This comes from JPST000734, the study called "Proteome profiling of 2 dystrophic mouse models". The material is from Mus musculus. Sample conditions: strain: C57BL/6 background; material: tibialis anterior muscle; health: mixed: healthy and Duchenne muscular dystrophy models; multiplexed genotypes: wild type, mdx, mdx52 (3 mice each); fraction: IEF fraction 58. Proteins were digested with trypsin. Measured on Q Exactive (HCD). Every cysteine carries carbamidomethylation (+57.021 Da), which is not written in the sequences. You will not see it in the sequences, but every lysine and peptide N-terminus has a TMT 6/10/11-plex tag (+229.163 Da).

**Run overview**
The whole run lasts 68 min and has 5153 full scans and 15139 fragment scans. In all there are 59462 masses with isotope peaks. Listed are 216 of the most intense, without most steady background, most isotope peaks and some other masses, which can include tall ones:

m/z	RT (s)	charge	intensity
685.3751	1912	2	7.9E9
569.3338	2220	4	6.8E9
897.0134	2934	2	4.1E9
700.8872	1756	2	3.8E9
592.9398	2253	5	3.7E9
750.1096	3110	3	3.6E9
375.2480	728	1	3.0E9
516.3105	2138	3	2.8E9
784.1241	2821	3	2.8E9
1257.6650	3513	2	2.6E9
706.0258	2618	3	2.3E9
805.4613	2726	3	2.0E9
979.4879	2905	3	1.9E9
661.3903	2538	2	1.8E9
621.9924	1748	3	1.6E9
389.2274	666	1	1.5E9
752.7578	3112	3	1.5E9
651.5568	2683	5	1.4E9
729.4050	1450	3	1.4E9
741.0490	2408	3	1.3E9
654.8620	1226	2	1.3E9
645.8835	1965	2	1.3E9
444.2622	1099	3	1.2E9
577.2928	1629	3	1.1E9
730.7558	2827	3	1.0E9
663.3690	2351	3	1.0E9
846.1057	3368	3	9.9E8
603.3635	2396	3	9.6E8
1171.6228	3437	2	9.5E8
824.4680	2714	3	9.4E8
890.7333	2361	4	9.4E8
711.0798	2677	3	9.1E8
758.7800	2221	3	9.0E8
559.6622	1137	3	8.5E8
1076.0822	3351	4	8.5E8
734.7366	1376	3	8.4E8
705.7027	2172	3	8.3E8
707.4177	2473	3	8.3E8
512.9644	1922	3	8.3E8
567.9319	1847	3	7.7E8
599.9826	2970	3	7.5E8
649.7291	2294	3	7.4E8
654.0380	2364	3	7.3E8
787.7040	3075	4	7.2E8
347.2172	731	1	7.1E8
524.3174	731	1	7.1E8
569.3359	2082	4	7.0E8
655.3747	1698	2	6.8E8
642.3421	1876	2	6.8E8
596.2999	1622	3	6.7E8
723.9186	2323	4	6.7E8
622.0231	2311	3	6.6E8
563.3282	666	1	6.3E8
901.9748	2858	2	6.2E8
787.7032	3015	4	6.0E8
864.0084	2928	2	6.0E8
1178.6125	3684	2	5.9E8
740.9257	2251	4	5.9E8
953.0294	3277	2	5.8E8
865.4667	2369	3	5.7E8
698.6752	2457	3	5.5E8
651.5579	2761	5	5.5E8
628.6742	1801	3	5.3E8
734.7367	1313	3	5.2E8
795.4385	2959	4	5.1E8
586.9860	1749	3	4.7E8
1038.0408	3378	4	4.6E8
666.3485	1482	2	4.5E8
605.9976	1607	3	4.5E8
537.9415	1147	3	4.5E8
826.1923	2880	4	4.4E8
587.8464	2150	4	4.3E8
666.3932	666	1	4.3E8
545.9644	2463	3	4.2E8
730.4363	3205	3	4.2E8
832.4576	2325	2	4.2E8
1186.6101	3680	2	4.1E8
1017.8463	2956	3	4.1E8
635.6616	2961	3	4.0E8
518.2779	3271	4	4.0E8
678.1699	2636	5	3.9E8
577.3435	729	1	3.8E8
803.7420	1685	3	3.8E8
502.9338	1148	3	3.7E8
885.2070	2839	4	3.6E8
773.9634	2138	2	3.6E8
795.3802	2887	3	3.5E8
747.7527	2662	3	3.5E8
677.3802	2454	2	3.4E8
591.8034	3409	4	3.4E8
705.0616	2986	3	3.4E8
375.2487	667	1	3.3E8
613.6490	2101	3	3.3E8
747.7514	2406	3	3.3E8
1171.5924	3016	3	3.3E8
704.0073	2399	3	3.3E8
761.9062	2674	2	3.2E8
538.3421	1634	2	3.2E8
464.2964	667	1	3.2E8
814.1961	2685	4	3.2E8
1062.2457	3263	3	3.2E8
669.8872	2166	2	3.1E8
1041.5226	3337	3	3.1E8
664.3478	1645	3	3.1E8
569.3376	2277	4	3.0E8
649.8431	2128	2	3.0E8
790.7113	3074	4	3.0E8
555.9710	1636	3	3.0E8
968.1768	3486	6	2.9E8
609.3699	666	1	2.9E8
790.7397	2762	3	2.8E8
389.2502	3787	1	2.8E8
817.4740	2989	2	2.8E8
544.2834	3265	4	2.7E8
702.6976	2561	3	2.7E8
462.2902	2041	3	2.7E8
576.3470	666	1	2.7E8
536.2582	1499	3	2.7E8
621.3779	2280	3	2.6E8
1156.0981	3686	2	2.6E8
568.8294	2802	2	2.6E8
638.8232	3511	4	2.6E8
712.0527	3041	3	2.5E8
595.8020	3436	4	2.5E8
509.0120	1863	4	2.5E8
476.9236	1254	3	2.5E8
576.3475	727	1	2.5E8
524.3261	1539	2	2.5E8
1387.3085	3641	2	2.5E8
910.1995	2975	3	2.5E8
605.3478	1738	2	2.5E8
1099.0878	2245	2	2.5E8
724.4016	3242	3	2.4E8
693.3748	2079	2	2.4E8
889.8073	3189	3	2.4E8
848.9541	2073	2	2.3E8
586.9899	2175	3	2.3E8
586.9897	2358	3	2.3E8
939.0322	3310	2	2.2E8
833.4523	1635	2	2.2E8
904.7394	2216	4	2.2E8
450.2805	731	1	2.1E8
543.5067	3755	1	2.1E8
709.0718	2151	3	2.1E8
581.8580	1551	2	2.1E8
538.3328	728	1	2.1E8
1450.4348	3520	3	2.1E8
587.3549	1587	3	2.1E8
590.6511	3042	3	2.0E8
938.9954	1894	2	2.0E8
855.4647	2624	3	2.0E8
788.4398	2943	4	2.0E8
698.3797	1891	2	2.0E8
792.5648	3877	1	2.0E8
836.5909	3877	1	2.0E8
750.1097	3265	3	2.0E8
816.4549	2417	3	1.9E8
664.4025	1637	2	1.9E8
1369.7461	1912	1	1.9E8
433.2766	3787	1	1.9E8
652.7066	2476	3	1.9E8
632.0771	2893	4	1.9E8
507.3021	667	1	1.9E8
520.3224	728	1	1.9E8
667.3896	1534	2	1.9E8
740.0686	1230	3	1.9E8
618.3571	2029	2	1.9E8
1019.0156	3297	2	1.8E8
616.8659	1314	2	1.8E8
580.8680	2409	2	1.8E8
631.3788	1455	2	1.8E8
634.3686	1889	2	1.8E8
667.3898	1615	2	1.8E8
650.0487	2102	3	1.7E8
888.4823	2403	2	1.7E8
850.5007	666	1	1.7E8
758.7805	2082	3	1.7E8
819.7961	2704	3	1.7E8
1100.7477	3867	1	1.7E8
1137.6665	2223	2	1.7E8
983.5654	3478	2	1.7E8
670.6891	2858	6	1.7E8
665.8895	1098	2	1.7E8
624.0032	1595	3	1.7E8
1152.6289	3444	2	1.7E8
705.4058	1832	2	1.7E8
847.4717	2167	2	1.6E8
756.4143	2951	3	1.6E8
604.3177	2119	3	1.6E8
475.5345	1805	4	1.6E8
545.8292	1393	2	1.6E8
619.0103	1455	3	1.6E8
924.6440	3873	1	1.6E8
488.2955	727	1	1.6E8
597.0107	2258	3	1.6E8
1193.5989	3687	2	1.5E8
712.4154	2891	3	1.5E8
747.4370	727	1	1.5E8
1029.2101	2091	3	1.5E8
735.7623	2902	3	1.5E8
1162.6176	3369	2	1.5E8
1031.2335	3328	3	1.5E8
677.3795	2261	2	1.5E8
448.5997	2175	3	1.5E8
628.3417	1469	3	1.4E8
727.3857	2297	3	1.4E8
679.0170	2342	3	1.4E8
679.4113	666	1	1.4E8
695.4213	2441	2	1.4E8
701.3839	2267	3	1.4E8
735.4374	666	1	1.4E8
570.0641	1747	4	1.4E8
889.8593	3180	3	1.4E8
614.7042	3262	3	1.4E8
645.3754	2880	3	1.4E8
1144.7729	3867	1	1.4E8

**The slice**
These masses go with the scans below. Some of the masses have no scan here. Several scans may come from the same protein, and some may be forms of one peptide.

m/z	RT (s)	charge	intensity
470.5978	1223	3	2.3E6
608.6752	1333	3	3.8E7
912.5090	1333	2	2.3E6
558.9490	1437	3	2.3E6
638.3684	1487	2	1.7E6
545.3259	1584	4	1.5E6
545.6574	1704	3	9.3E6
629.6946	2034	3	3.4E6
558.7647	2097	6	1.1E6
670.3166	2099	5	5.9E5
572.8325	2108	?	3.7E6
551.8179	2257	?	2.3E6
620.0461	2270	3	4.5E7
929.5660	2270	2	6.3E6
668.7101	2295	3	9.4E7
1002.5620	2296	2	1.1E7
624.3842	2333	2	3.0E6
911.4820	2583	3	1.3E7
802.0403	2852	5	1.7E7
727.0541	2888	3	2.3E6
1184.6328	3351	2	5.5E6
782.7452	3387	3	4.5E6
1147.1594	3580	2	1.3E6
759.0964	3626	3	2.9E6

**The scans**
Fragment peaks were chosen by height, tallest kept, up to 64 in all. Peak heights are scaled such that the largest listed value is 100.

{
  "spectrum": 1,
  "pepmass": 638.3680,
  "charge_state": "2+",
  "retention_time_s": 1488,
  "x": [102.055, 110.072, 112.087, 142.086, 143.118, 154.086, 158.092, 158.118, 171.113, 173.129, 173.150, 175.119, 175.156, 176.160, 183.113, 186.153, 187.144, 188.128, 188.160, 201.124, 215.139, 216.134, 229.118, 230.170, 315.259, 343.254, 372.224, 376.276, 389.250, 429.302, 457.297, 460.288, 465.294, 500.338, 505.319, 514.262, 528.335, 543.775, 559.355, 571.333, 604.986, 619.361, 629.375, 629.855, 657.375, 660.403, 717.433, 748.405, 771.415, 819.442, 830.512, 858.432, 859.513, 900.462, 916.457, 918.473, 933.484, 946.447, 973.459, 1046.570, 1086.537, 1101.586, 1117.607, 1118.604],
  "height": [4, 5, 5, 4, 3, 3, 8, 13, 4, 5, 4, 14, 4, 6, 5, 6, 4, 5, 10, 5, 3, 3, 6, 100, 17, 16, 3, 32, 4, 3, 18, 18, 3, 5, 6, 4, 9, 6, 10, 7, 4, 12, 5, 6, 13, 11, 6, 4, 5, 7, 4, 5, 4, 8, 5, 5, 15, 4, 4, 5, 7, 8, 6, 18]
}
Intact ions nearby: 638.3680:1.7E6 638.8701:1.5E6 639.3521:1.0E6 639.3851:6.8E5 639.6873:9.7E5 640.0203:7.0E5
Likeliest peptide: LNAENEK - near certain, 98%
Fragment ions: 230.170 = cleaved tag | 376.276 = y1 | 457.297 = b2 | 315.259 = a1 | 343.254 = b1 | 933.484 = y6 | 657.375 = b4 | 619.361 = y3 | 528.335 = b3 | 900.462 = b6 | 819.442 = y5 | 505.319 = y2 | 629.855 = precursor-NH3²⁺ | 500.338 = a3 | 771.415 = b5 | 916.457 = y6-NH3 | 102.055 = imm(E) | 748.405 = y4 | 429.302 = a2

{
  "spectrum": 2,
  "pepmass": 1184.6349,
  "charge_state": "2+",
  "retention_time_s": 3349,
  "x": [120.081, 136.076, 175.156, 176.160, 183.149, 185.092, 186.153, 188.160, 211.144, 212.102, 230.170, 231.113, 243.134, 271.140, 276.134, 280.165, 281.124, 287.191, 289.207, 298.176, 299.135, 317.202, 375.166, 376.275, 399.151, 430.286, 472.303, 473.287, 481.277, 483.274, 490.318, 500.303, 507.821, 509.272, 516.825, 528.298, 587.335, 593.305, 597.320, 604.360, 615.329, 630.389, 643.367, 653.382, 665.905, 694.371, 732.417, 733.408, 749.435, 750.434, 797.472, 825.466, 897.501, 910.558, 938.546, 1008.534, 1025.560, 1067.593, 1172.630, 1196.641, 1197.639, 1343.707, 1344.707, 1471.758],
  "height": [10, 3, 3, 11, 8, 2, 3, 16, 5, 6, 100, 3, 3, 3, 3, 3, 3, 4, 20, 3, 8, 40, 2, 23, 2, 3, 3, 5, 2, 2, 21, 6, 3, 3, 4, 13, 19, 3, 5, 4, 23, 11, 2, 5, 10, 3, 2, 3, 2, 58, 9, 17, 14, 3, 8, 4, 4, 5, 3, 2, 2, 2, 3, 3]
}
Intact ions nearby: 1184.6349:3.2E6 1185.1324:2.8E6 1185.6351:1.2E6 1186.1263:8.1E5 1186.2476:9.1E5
Likeliest peptide: SPNSPIIEEFQFPYNK - near certain, 99%
Fragment ions: 230.170 = cleaved tag | 750.434 = y4 | 317.202 = b1 | 376.275 = y1 | 615.329 = b4 | 490.318 = y2 | 289.207 = a1 | 587.335 = a4 | 825.466 = b6 | 897.501 = y5 | 528.298 = b3 | 120.081 = imm(F) | 797.472 = a6 | 299.135 = int PNS | 183.149 = int PI-CO | 938.546 = b7 | 212.102 = int PN | 500.303 = a3 | 597.320 = b4-H2O | 1067.593 = b8 | 211.144 = int PI | 653.382 = y3 | 473.287 = y2-NH3 | 1008.534 = y6-NH3 | 1025.560 = y6 | 276.134 = int FQ | 281.124 = int PNS-H2O | 509.272 = int PNSPI | 733.408 = y4-NH3 | 280.165 = int SPI-H2O | 298.176 = int SPI | 1172.630 = y7 | 910.558 = a7 | 243.134 = int IE | 694.371 = b5-H2O | 1471.758 = b11 | 136.076 = imm(Y) | 1197.639 = b9 iso1 | 1196.641 = b9 | 1343.707 = b10 | 375.166 = int PYN | 185.092 = int SP

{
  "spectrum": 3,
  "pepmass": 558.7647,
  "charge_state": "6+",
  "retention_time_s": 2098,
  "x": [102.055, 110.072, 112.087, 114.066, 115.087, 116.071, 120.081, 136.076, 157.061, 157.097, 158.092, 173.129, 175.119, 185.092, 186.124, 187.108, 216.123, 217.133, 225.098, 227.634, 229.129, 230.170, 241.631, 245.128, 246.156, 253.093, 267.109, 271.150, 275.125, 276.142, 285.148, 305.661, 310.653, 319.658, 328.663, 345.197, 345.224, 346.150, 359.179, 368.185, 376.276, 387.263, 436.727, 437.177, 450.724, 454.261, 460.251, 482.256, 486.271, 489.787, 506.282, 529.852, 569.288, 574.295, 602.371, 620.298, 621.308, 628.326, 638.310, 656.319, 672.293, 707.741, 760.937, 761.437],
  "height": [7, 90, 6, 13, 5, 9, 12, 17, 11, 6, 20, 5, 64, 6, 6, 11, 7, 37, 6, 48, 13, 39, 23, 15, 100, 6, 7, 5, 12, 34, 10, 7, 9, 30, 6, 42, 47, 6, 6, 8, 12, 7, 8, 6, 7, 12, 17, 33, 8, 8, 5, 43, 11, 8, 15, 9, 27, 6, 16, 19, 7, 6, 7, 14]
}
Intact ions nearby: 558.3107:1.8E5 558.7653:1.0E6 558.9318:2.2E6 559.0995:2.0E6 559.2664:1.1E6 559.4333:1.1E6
Likeliest peptide: DHSSPFYSPSHN(deam)GLLADHHESLDNDVAR - very likely, 90%
Fragment ions: 246.156 = y2 | 110.072 = imm(H) | 175.119 = y1 | 345.224 = y3 | 345.197 = b1 | 230.170 = cleaved tag | 217.133 = int PF-CO | 276.142 = b3-H2O²⁺ | 482.256 = b2 | 319.658 = b4-H2O²⁺ | 241.631 = b2²⁺ | 158.092 = y1-NH3 | 656.319 = b4 | 136.076 = imm(Y) | 460.251 = y4 | 638.310 = b4-H2O | 245.128 = int PF | 229.129 = y2-NH3 | 120.081 = imm(F) | 275.125 = int HH | 454.261 = a2 | 569.288 = b3 | 285.148 = b3²⁺ | 368.185 = b5-H2O²⁺ | 574.295 = y5 | 267.109 = int HE | 450.724 = b6²⁺ | 102.055 = imm(E) | 672.293 = y6-NH3 | 437.177 = int PSHN(deam) | 253.093 = int HN(deam) | 628.326 = a4 | 185.092 = int SP | 225.098 = int HS | 328.663 = b4²⁺ | 112.087 = imm(R-NH3) | 157.097 = int SP-CO

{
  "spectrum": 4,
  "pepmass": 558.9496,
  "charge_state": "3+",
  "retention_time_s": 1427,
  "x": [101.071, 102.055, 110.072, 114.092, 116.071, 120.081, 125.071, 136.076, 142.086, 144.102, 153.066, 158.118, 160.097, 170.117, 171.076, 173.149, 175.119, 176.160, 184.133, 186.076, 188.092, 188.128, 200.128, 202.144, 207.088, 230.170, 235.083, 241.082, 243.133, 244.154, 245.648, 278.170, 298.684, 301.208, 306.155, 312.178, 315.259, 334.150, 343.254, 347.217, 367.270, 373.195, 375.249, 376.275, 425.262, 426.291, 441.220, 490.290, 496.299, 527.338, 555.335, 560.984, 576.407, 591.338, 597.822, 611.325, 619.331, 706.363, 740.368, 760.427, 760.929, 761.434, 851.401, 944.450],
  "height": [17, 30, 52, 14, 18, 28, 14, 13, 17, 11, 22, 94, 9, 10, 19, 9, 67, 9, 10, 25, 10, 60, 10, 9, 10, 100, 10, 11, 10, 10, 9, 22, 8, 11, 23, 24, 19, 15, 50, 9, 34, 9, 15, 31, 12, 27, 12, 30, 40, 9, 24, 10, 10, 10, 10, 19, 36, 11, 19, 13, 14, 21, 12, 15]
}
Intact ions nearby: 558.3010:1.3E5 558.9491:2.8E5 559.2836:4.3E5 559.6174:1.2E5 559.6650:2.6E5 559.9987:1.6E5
Likeliest peptide: IM(ox)ESTQEDALHR - near certain, 99%
Fragment ions: 230.170 = cleaved tag | 175.119 = y1 | 110.072 = imm(H) | 343.254 = b1 | 496.299 = y4 | 619.331 = b3 | 102.055 = imm(E) | 490.290 = b2 | 426.291 = b2-CH4SO | 555.335 = b3-CH4SO | 312.178 = y2 | 611.325 = y5 | 315.259 = a1 | 740.368 = y6 | 101.071 = imm(Q) | 425.262 = y3 | 851.401 = y7-NH3 | 706.363 = b4 | 591.338 = a3

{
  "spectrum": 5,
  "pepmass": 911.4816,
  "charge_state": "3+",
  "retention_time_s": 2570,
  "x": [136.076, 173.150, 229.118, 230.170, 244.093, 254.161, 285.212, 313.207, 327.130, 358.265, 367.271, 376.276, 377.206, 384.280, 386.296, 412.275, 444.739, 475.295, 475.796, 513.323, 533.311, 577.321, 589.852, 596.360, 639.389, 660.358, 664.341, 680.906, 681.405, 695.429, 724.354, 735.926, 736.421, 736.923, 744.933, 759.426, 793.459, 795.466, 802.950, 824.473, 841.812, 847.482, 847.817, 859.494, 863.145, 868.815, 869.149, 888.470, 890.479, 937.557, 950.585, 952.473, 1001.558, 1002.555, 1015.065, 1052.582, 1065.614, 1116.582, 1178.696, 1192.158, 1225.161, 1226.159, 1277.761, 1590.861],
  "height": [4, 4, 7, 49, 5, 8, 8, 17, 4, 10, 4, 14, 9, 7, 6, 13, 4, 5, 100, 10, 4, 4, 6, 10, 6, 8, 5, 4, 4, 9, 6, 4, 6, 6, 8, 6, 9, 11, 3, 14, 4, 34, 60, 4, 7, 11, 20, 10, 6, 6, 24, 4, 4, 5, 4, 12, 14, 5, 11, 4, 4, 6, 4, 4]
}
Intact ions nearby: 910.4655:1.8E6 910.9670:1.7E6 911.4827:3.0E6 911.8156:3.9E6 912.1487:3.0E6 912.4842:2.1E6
Likeliest peptide: MVTM(diox)VEIDQM(ox)VIDGCKK - toss-up, 45%; alternatively M(diox)VTMVEIDQM(ox)VIDGCKK - toss-up, 45%
Fragment ions, assuming the first: 475.796 = y4²⁺ | 230.170 = cleaved tag | 950.585 = y4 | 376.276 = y1 | 1065.614 = y5 | 1178.696 = y6 | 358.265 = y1-H2O | 639.389 = y7²⁺ | 724.354 = b4 | 589.852 = y6²⁺ | 952.473 = b6 | 533.311 = y5²⁺ | 1277.761 = y7 | 367.271 = y2²⁺

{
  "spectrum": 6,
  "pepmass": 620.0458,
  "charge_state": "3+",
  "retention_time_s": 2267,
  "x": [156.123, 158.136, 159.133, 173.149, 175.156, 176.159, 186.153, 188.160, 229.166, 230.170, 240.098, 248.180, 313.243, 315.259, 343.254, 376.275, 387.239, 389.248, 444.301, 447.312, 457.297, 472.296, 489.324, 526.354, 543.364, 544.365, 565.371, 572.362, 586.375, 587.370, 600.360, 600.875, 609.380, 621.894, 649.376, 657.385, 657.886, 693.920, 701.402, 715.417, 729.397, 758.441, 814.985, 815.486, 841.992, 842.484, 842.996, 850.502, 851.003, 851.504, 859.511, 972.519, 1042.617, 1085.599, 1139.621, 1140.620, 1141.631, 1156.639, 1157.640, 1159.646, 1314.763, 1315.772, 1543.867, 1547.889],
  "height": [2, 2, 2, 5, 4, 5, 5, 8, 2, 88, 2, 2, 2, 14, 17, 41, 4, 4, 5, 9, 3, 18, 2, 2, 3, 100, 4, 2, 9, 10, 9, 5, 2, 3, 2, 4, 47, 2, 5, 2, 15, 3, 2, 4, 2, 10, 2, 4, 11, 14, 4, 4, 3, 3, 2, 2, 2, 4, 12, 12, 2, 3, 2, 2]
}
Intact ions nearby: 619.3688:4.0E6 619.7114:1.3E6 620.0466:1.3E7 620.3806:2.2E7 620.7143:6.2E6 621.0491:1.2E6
Likeliest peptide: LEQELKDPAK - near certain, 99%
Fragment ions: 544.365 = y3 | 230.170 = cleaved tag | 657.886 = b7²⁺ | 376.275 = y1 | 472.296 = b2 | 343.254 = b1 | 729.397 = b4 | 315.259 = a1 | 842.484 = b5 | 600.360 = b3 | 586.375 = int LKD | 447.312 = y2 | 701.402 = a4 | 444.301 = a2 | 565.371 = y6²⁺ | 758.441 = y9²⁺ | 1315.772 = b7 iso1 | 572.362 = a3 | 693.920 = y8²⁺ | 715.417 = int ELKD | 1314.763 = b7 | 526.354 = y3-H2O | 649.376 = b7-NH3²⁺

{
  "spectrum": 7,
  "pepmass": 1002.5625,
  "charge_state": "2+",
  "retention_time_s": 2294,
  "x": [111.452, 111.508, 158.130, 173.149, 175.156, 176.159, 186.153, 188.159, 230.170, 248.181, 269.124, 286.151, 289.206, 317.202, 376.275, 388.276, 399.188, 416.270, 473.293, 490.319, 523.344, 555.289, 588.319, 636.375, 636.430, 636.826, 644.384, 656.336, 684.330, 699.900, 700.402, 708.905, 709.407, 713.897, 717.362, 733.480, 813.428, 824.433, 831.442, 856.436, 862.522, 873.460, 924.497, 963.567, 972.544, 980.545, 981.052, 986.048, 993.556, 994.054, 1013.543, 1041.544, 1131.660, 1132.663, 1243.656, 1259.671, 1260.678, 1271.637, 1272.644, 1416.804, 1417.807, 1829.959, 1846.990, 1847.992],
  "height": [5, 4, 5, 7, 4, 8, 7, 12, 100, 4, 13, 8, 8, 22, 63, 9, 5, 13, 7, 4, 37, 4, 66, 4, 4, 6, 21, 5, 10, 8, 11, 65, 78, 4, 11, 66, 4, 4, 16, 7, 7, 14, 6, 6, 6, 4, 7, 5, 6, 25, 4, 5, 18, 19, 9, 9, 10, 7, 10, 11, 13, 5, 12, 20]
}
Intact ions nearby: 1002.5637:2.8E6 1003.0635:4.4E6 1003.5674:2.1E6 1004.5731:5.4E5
Likeliest peptide: SVGDERPATEPLFK - near certain, 99%
Fragment ions: 230.170 = cleaved tag | 709.407 = y10²⁺ iso1 | 588.319 = b4 | 733.480 = y4 | 708.905 = y10²⁺ | 376.275 = y1 | 523.344 = y2 | 994.054 = precursor-NH3²⁺ | 317.202 = b1 | 644.384 = y9²⁺ | 1132.663 = y8 iso1 | 1131.660 = y8 | 873.460 = b6 | 416.270 = b2 | 1417.807 = y10 iso1 | 700.402 = y10-H2O²⁺ iso1 | 1416.804 = y10 | 717.362 = b5 | 1272.644 = b10 iso1 | 388.276 = a2 | 286.151 = int ER | 289.206 = a1 | 699.900 = y10-H2O²⁺ | 862.522 = y5 | 856.436 = b6-NH3 | 473.293 = b3 | 1271.637 = b10 | 993.556 = precursor-H2O²⁺ | 963.567 = y6 | 399.188 = int PATE | 1041.544 = b8 | 636.430 = y3

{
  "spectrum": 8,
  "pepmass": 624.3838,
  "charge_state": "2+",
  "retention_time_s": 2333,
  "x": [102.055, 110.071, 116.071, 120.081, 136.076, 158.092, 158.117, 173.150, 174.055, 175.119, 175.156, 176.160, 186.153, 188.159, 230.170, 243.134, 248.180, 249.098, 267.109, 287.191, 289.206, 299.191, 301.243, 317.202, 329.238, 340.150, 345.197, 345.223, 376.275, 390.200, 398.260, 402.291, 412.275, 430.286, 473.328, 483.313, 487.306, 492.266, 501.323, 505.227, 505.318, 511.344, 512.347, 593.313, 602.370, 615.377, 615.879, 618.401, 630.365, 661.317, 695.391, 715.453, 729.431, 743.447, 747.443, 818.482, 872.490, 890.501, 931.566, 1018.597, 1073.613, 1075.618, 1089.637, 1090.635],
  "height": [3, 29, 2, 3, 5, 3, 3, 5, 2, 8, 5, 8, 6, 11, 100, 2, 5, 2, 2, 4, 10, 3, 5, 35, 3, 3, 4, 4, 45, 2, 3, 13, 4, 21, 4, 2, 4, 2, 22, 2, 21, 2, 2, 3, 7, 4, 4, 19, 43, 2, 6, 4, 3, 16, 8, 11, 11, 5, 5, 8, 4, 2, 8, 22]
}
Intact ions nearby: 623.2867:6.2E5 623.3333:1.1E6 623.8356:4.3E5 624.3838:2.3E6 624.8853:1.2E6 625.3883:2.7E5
Likeliest peptide: SLAELEK - very likely, 85%; alternatively SLAEIEK - long shot, 15%
Fragment ions, assuming the first: 230.170 = cleaved tag | 376.275 = y1 | 630.365 = b4 | 317.202 = b1 | 501.323 = b3 | 430.286 = b2 | 505.318 = y2 | 618.401 = y3 | 743.447 = b5 | 402.291 = a2 | 872.490 = b6 | 818.482 = y5 | 289.206 = a1 | 747.443 = y4 | 602.370 = a4 | 931.566 = y6 | 473.328 = a3 | 412.275 = b2-H2O | 615.879 = precursor-H2O²⁺ iso1 | 487.306 = y2-H2O | 615.377 = precursor-H2O²⁺ | 715.453 = a5 | 102.055 = imm(E) | 729.431 = y4-H2O | 483.313 = b3-H2O | 243.134 = int EL

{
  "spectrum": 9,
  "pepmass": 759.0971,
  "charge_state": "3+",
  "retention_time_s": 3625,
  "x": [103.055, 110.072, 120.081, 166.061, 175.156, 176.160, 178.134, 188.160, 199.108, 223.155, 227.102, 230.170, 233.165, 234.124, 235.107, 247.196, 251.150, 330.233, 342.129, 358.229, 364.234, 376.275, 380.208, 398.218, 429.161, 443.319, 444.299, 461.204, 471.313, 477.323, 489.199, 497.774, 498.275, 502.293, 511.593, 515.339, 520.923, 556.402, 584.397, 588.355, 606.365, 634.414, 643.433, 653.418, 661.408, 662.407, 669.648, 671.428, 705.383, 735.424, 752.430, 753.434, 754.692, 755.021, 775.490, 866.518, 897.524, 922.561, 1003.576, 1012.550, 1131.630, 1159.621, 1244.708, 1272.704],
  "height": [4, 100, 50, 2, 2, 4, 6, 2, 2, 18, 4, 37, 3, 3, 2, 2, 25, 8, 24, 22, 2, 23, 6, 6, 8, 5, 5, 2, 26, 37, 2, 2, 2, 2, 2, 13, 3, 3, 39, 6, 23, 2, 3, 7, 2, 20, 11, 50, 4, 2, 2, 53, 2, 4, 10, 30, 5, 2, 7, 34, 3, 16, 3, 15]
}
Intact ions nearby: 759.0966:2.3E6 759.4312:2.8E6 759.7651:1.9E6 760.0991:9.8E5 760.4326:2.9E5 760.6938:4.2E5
Likeliest peptide: QLLSPEDFLHLFETK - near certain, 99%
Fragment ions: 110.072 = imm(H) | 753.434 = y4 | 120.081 = imm(F) | 671.428 = b4 | 584.397 = b3 | 230.170 = cleaved tag | 477.323 = y2 | 1012.550 = b7 | 866.518 = y5 | 471.313 = b2 | 251.150 = int LH | 342.129 = int PED | 606.365 = y3 | 376.275 = y1 | 358.229 = b1 | 223.155 = int LH-CO | 1159.621 = b8 | 1272.704 = b9 | 429.161 = int SPED | 330.233 = a1 | 1003.576 = y6 | 653.418 = b4-H2O | 398.218 = int FLH | 588.355 = y3-H2O | 443.319 = a2 | 897.524 = b6 | 705.383 = b10²⁺ | 227.102 = int PE | 643.433 = a4 | 1131.630 = a8 | 556.402 = a3 | 1244.708 = a9 | 489.199 = int PEDF | 364.234 = int LHL | 199.108 = int PE-CO | 735.424 = y4-H2O | 502.293 = y6²⁺

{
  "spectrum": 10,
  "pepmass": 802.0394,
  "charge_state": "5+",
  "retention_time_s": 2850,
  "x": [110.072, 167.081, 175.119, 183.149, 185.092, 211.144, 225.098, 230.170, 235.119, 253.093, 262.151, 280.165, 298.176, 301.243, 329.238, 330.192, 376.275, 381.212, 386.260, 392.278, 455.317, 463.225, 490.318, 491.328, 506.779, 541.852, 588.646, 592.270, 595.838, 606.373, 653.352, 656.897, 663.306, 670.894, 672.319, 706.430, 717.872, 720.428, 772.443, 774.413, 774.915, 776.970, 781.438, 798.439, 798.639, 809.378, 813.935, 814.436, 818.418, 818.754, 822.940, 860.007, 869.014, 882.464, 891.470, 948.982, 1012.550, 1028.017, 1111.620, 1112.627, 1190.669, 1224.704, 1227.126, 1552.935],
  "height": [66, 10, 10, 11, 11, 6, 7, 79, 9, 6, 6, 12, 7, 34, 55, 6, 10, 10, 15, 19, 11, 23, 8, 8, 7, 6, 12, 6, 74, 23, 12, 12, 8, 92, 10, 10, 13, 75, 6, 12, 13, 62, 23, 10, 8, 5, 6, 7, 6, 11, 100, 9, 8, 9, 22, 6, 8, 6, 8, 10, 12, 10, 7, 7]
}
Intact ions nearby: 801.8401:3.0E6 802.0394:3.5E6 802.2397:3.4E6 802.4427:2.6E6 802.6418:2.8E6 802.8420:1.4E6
Likeliest peptide: VPKPTTEEVLPSLTSADHPLEDGLKAESGGSR via the M+1 peak - near certain, 99%
Fragment ions: 822.940 = y14²⁺ | 670.894 = b8²⁺ | 230.170 = cleaved tag | 720.428 = b9²⁺ | 595.838 = y10²⁺ | 110.072 = imm(H) | 776.970 = b10²⁺ | 329.238 = b1 | 301.243 = a1 | 463.225 = y5 | 606.373 = b7²⁺ | 891.470 = y15²⁺ | 392.278 = b3²⁺ | 774.915 = y13²⁺ iso1 | 717.872 = y12²⁺ | 774.413 = y13²⁺ | 280.165 = int LPS-H2O | 1190.669 = y10 | 653.352 = y11²⁺ | 455.317 = int PK | 818.754 = y22³⁺ iso1 | 185.092 = int PS | 183.149 = int LP-CO | 175.119 = y1 | 798.439 = precursor-NH3⁵⁺ | 167.081 = int PS-H2O | 1112.627 = b17²⁺ | 235.119 = int HP | 882.464 = y15-H2O²⁺ | 860.007 = b12-H2O²⁺ | 798.639 = precursor-NH3⁵⁺ iso1 | 869.014 = b12²⁺ | 663.306 = y7 | 491.328 = b5²⁺ | 1552.935 = b10 | 1227.126 = y22²⁺ | 298.176 = int LPS | 814.436 = y14-H2O²⁺ iso1 | 225.098 = int DH-CO | 211.144 = int LP | 541.852 = b6²⁺ | 253.093 = int DH | 592.270 = y6 | 818.418 = y22³⁺ | 1028.017 = y18²⁺ | 948.982 = y16²⁺ | 813.935 = y14-H2O²⁺ | 262.151 = y2

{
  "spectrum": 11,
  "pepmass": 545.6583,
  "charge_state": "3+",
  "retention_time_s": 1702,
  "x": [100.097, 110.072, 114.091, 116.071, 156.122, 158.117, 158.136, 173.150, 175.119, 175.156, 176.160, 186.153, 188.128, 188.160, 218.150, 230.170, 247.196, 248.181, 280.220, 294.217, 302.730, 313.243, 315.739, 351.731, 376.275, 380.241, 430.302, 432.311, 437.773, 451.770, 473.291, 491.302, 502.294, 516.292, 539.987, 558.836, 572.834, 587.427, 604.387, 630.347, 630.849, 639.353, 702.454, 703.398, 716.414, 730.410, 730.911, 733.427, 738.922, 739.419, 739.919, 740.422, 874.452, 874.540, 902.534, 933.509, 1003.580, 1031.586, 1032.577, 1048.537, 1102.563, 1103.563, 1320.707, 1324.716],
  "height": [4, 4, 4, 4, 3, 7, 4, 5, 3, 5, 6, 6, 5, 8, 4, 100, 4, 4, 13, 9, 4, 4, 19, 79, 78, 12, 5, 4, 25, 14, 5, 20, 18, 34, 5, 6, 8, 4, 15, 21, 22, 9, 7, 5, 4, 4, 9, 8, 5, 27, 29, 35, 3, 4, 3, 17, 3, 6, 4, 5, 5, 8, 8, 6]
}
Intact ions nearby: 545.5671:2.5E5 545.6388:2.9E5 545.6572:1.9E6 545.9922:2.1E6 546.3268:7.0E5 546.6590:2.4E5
Likeliest peptide: KDGE(me)EIDK - very likely, 90%
Fragment ions: 230.170 = cleaved tag | 351.731 = b2²⁺ | 376.275 = y1 | 516.292 = b5²⁺ | 630.849 = b7²⁺ iso1 | 630.347 = b7²⁺ | 491.302 = y2 | 933.509 = y6 | 604.387 = y3 | 451.770 = b4²⁺ | 380.241 = b3²⁺ | 294.217 = b1²⁺ | 572.834 = b6²⁺ | 733.427 = y4 | 702.454 = b2 | 1048.537 = y7 | 473.291 = y2-H2O | 874.540 = a4 | 587.427 = b1 | 902.534 = b4

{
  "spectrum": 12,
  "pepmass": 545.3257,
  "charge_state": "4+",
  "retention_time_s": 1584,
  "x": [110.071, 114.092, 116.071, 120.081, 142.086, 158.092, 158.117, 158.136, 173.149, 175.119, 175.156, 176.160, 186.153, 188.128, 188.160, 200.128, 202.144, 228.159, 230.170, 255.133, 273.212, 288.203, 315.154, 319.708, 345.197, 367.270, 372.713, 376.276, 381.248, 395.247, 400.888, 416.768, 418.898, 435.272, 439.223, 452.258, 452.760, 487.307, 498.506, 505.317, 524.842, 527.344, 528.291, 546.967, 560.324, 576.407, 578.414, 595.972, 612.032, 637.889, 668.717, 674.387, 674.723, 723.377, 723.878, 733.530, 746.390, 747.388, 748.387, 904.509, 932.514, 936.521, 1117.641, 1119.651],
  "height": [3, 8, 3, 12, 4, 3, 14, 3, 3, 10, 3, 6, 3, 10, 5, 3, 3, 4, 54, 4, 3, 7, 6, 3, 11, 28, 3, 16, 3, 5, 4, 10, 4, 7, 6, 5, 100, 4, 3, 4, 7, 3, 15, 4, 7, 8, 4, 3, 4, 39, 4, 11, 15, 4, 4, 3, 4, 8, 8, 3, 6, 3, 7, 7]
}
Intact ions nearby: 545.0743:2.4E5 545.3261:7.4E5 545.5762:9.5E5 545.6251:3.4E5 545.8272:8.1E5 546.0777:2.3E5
Likeliest peptide: DSKDPESLDKK - near certain, 99%
Fragment ions: 452.760 = b4²⁺ | 230.170 = cleaved tag | 637.889 = y7²⁺ | 367.270 = y2²⁺ | 376.276 = y1 | 345.197 = b1 | 560.324 = int SKD | 524.842 = y5²⁺ | 395.247 = b3²⁺ | 612.032 = y10³⁺ | 723.878 = b9²⁺ iso1 | 723.377 = b9²⁺ | 733.530 = y2 | 904.509 = b4

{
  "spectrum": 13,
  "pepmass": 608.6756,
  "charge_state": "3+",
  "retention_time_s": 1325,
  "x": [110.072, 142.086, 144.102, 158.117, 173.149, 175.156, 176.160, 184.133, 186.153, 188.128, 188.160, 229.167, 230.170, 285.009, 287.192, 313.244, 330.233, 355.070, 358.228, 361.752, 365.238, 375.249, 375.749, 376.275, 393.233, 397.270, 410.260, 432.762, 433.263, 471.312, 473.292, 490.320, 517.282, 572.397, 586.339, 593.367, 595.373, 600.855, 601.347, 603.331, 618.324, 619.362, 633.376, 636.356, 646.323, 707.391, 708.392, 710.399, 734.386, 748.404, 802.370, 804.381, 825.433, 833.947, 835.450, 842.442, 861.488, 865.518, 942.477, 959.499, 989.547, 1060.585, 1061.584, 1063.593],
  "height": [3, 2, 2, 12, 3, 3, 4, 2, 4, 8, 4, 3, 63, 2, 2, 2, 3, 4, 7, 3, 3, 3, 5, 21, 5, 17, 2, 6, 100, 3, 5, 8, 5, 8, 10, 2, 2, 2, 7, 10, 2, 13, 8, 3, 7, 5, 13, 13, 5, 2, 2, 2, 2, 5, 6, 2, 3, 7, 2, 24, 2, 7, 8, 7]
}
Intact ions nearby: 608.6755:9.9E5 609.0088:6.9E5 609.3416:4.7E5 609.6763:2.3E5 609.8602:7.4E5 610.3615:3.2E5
Likeliest peptide: YKDPQDENK - near certain, 99%
Fragment ions: 433.263 = b3²⁺ | 230.170 = cleaved tag | 959.499 = y6 | 376.275 = y1 | 619.362 = y3 | 603.331 = b6²⁺ | 490.320 = y2 | 865.518 = b3 | 601.347 = y3-H2O | 734.386 = y4 | 473.292 = y2-NH3 | 707.391 = y8-H2O²⁺ | 393.233 = b1 | 375.749 = b2²⁺ | 365.238 = a1 | 942.477 = y6-NH3

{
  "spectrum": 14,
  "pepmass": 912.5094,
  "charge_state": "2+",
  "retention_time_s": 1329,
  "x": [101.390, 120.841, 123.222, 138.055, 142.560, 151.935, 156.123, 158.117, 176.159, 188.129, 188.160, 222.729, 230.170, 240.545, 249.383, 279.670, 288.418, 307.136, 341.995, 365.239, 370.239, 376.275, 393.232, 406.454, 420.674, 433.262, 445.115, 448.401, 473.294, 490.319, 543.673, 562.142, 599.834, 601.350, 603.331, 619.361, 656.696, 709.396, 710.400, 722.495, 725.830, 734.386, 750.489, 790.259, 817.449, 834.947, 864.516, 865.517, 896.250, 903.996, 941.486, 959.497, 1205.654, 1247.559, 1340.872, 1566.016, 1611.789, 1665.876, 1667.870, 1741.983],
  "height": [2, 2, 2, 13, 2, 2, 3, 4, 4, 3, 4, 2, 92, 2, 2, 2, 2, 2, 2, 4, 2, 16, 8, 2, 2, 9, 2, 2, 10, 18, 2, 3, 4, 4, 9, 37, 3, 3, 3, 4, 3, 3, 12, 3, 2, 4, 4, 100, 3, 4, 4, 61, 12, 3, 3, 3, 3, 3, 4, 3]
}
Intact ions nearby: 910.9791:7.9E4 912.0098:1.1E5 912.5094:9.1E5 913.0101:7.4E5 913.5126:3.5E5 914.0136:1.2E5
Same neutral mass as scan 13, at another charge and at about the same time. The peaks in common include scan 13's b1, b3, b6²⁺, y1, y2, y3, y4 and y6.
Likeliest peptide: YKDPQDENK - near certain, 99%
Fragment ions: 865.517 = b3 | 230.170 = cleaved tag | 959.497 = y6 | 619.361 = y3 | 490.319 = y2 | 376.275 = y1 | 1205.654 = b6 | 750.489 = b2 | 473.294 = y2-NH3 | 603.331 = b6²⁺ | 393.232 = b1 | 722.495 = a2 | 941.486 = y6-H2O | 365.239 = a1 | 601.350 = y3-H2O | 903.996 = precursor-NH3²⁺ | 734.386 = y4

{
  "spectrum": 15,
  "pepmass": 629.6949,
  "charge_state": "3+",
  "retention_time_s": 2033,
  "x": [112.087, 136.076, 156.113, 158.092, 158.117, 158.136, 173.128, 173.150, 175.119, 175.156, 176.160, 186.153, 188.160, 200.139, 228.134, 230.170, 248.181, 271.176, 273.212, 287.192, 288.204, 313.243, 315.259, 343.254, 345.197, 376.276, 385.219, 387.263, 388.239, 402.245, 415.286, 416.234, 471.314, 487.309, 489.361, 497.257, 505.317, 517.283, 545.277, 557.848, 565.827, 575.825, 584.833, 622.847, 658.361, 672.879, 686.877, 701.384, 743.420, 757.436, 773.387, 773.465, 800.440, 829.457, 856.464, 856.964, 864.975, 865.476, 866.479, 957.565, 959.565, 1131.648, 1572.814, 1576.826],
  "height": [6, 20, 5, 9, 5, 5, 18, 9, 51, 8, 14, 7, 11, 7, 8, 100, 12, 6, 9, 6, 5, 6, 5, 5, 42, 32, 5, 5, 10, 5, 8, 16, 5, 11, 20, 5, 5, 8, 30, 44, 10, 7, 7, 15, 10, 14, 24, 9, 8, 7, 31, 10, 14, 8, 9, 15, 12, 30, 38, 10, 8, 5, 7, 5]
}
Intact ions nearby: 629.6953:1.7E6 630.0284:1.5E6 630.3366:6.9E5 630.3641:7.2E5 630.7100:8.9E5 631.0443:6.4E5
Likeliest peptide: GEEIDKNQINIR - near certain, 99%
Fragment ions: 230.170 = cleaved tag | 175.119 = y1 | 557.848 = y7²⁺ | 773.387 = b5 | 545.277 = b3 | 686.877 = b8²⁺ | 416.234 = b2 | 622.847 = b7²⁺ | 800.440 = b10²⁺ | 565.827 = b6²⁺ | 658.361 = b4 | 388.239 = a2 | 158.092 = y1-NH3 | 743.420 = b9²⁺ | 517.283 = a3 | 757.436 = y6 | 287.192 = b1 | 112.087 = imm(R-NH3) | 271.176 = y2-NH3 | 385.219 = y3-NH3 | 402.245 = y3 | 288.204 = y2

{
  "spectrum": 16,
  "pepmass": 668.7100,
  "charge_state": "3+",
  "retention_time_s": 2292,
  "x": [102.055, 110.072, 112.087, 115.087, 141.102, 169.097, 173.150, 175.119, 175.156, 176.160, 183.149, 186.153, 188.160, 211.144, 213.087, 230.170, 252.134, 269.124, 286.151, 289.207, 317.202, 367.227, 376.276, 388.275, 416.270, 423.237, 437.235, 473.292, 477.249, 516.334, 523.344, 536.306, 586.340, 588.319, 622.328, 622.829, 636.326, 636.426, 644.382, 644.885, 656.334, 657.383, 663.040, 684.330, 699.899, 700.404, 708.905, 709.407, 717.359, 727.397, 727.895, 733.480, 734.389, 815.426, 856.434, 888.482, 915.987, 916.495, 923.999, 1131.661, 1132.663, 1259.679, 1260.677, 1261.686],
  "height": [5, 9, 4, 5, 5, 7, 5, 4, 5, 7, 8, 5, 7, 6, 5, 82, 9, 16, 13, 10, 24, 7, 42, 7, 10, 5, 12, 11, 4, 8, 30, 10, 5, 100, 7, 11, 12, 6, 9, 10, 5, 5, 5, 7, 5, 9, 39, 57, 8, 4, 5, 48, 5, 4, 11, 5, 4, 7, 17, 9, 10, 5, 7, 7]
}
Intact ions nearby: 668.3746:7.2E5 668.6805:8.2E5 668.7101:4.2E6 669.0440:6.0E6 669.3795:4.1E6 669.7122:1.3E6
The same neutral mass as scan 7, at another charge and at about the same time. Recurring here: scan 7's b5, y1, y2, y3, y4, y8, y9²⁺ and y10²⁺.
Likeliest peptide: SVGDERPATEPLFK - near certain, 99%
Fragment ions: 588.319 = b4 | 230.170 = cleaved tag | 709.407 = y10²⁺ iso1 | 733.480 = y4 | 376.276 = y1 | 708.905 = y10²⁺ | 523.344 = y2 | 317.202 = b1 | 286.151 = int ER | 437.235 = b6²⁺ | 636.326 = b10²⁺ | 856.434 = b6-NH3 | 473.292 = b3 | 1132.663 = y8 iso1 | 644.885 = y9²⁺ iso1 | 289.207 = a1 | 416.270 = b2 | 644.382 = y9²⁺ | 1131.661 = y8 | 183.149 = int PL-CO | 717.359 = b5 | 388.275 = a2 | 169.097 = int PA | 211.144 = int PL | 636.426 = y3 | 102.055 = imm(E) | 663.040 = precursor-NH3³⁺ | 699.899 = y10-H2O²⁺ | 141.102 = int PA-CO | 112.087 = imm(R-NH3) | 477.249 = b7-NH3²⁺

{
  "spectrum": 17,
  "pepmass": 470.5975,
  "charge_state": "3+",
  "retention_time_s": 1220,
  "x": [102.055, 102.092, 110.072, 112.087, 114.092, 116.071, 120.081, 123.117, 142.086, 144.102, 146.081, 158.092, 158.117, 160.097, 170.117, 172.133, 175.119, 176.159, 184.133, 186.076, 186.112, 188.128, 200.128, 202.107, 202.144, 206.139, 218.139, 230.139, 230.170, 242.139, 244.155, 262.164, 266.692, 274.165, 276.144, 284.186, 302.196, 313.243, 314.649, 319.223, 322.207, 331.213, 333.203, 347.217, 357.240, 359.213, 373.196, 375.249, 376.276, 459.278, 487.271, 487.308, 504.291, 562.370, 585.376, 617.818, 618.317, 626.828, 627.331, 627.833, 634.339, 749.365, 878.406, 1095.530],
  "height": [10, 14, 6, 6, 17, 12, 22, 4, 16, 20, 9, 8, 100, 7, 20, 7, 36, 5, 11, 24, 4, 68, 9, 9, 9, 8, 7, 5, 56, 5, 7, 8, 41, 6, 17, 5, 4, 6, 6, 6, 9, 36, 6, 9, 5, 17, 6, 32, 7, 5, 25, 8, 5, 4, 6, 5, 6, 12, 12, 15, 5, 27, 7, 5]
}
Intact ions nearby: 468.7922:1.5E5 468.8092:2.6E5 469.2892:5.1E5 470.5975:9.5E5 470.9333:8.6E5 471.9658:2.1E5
Likeliest peptide: EQFDEKR - near certain, 99%
Fragment ions: 230.170 = cleaved tag | 266.692 = y2²⁺ | 331.213 = y3²⁺ | 175.119 = y1 | 749.365 = b4 | 487.271 = b2 | 120.081 = imm(F) | 359.213 = b1 | 102.055 = imm(E) | 322.207 = y3-H2O²⁺ | 158.092 = y1-NH3 | 878.406 = b5 | 112.087 = imm(R-NH3) | 634.339 = b3 | 459.278 = a2

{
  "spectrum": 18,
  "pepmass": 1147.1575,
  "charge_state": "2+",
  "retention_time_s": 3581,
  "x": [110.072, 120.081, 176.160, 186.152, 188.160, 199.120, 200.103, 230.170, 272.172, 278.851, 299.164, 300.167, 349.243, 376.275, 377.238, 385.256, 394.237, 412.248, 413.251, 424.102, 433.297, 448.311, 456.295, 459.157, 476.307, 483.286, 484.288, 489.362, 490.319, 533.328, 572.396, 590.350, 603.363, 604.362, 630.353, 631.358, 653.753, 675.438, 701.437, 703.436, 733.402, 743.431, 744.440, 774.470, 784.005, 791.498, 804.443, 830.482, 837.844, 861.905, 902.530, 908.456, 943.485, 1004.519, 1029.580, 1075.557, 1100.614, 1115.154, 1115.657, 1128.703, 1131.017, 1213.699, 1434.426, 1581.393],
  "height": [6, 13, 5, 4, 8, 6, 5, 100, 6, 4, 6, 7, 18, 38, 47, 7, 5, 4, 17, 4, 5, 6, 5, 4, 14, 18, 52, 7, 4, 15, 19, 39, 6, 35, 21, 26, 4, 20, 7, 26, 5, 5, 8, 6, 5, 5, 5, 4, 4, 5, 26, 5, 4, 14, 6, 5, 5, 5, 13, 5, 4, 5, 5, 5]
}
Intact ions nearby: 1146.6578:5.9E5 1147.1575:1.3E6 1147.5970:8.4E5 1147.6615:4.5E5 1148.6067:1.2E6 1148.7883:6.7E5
Likeliest peptide: FVGGIAQIIAAQEEM(ox)LK via the M+1 peak - near certain, 99%
Fragment ions: 230.170 = cleaved tag | 377.238 = b1 | 590.350 = b4 | 376.275 = y1 | 902.530 = b7 | 703.436 = b5 | 630.353 = y9-H2O²⁺ | 675.438 = a5 | 572.396 = y3-CH4SO | 349.243 = a1 | 533.328 = b3 | 1004.519 = y6-H2O | 476.307 = b2 | 120.081 = imm(F) | 701.437 = y4-CH4SO | 489.362 = y2 | 1029.580 = y7-CH4SO | 774.470 = b6 | 448.311 = a2 | 1128.703 = b9 | 1075.557 = y7-H2O | 1213.699 = y9-CH4SO | 1100.614 = y8-CH4SO | 830.482 = y5-CH4SO

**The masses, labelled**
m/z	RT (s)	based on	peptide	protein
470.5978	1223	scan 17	EQFDEKR	Parn
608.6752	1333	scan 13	YKDPQDENK	Dcun1d2 (or a close relative)
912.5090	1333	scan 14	YKDPQDENK	Dcun1d2 (or a close relative)
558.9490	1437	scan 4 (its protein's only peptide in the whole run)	IM(ox)ESTQEDALHR	Golgb1 (rests on one peptide)
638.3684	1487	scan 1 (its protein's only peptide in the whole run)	LNAENEK	Atg16l1 (rests on one peptide)
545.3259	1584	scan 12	DSKDPESLDKK	Map4
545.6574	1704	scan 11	KDGE(me)EIDK	Mybpc1
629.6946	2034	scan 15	GEEIDKNQINIR	Mybpc1
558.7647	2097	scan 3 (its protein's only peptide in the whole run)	DHSSPFYSPSHN(deam)GLLADHHESLDNDVAR	Pakap (rests on one peptide)
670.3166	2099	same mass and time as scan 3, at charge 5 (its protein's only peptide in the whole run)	DHSSPFYSPSHN(deam)GLLADHHESLDNDVAR	Pakap (rests on one peptide)
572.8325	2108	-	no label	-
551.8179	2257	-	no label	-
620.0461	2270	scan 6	LEQELKDPAK	Dcun1d2
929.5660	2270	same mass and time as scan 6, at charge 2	LEQELKDPAK	Dcun1d2
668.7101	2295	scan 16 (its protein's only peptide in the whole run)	SVGDERPATEPLFK	Sptb (rests on one peptide)
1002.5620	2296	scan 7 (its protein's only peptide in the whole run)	SVGDERPATEPLFK	Sptb (rests on one peptide)
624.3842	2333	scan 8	SLAELEK	Parn (or a close relative)
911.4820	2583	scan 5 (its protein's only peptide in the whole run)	MVTM(diox)VEIDQM(ox)VIDGCKK (site uncertain)	Sms (rests on one peptide)
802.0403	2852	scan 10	VPKPTTEEVLPSLTSADHPLEDGLKAESGGSR via the M+1 peak	Map4
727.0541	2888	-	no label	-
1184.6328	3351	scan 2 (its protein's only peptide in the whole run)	SPNSPIIEEFQFPYNK	C1s2 (or a close relative) (rests on one peptide)
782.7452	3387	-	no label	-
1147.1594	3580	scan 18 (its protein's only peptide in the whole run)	FVGGIAQIIAAQEEM(ox)LK via the M+1 peak	Tln2 (rests on one peptide)
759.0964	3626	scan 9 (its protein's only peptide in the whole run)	QLLSPEDFLHLFETK	Gtpbp10 (rests on one peptide)

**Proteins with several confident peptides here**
- Scans 6, 13 and 14: 2 peptides of DCN1-like protein 2 (Dcun1d2, Q8BZJ7). These scans cover residues 72-80 and 144-153 of its 259 residues. 1 of the peptides could also come from a close relative.
- Scans 8 and 17: 2 peptides of Poly(A)-specific ribonuclease PARN (Parn, Q8VDG3). These scans cover residues 144-150 and 335-341 of its 624 residues. 1 of the peptides could also come from a close relative.
- Scans 10 and 12: 2 peptides of Microtubule-associated protein (Map4, A0A0G2JFH2). These scans cover residues 301-332 and 960-970 of its 1441 residues.
- Scans 11 and 15: 2 peptides of Myosin-binding protein C, slow-type (Mybpc1, Q6P6L5). These scans cover residues 858-871 of its 1124 residues.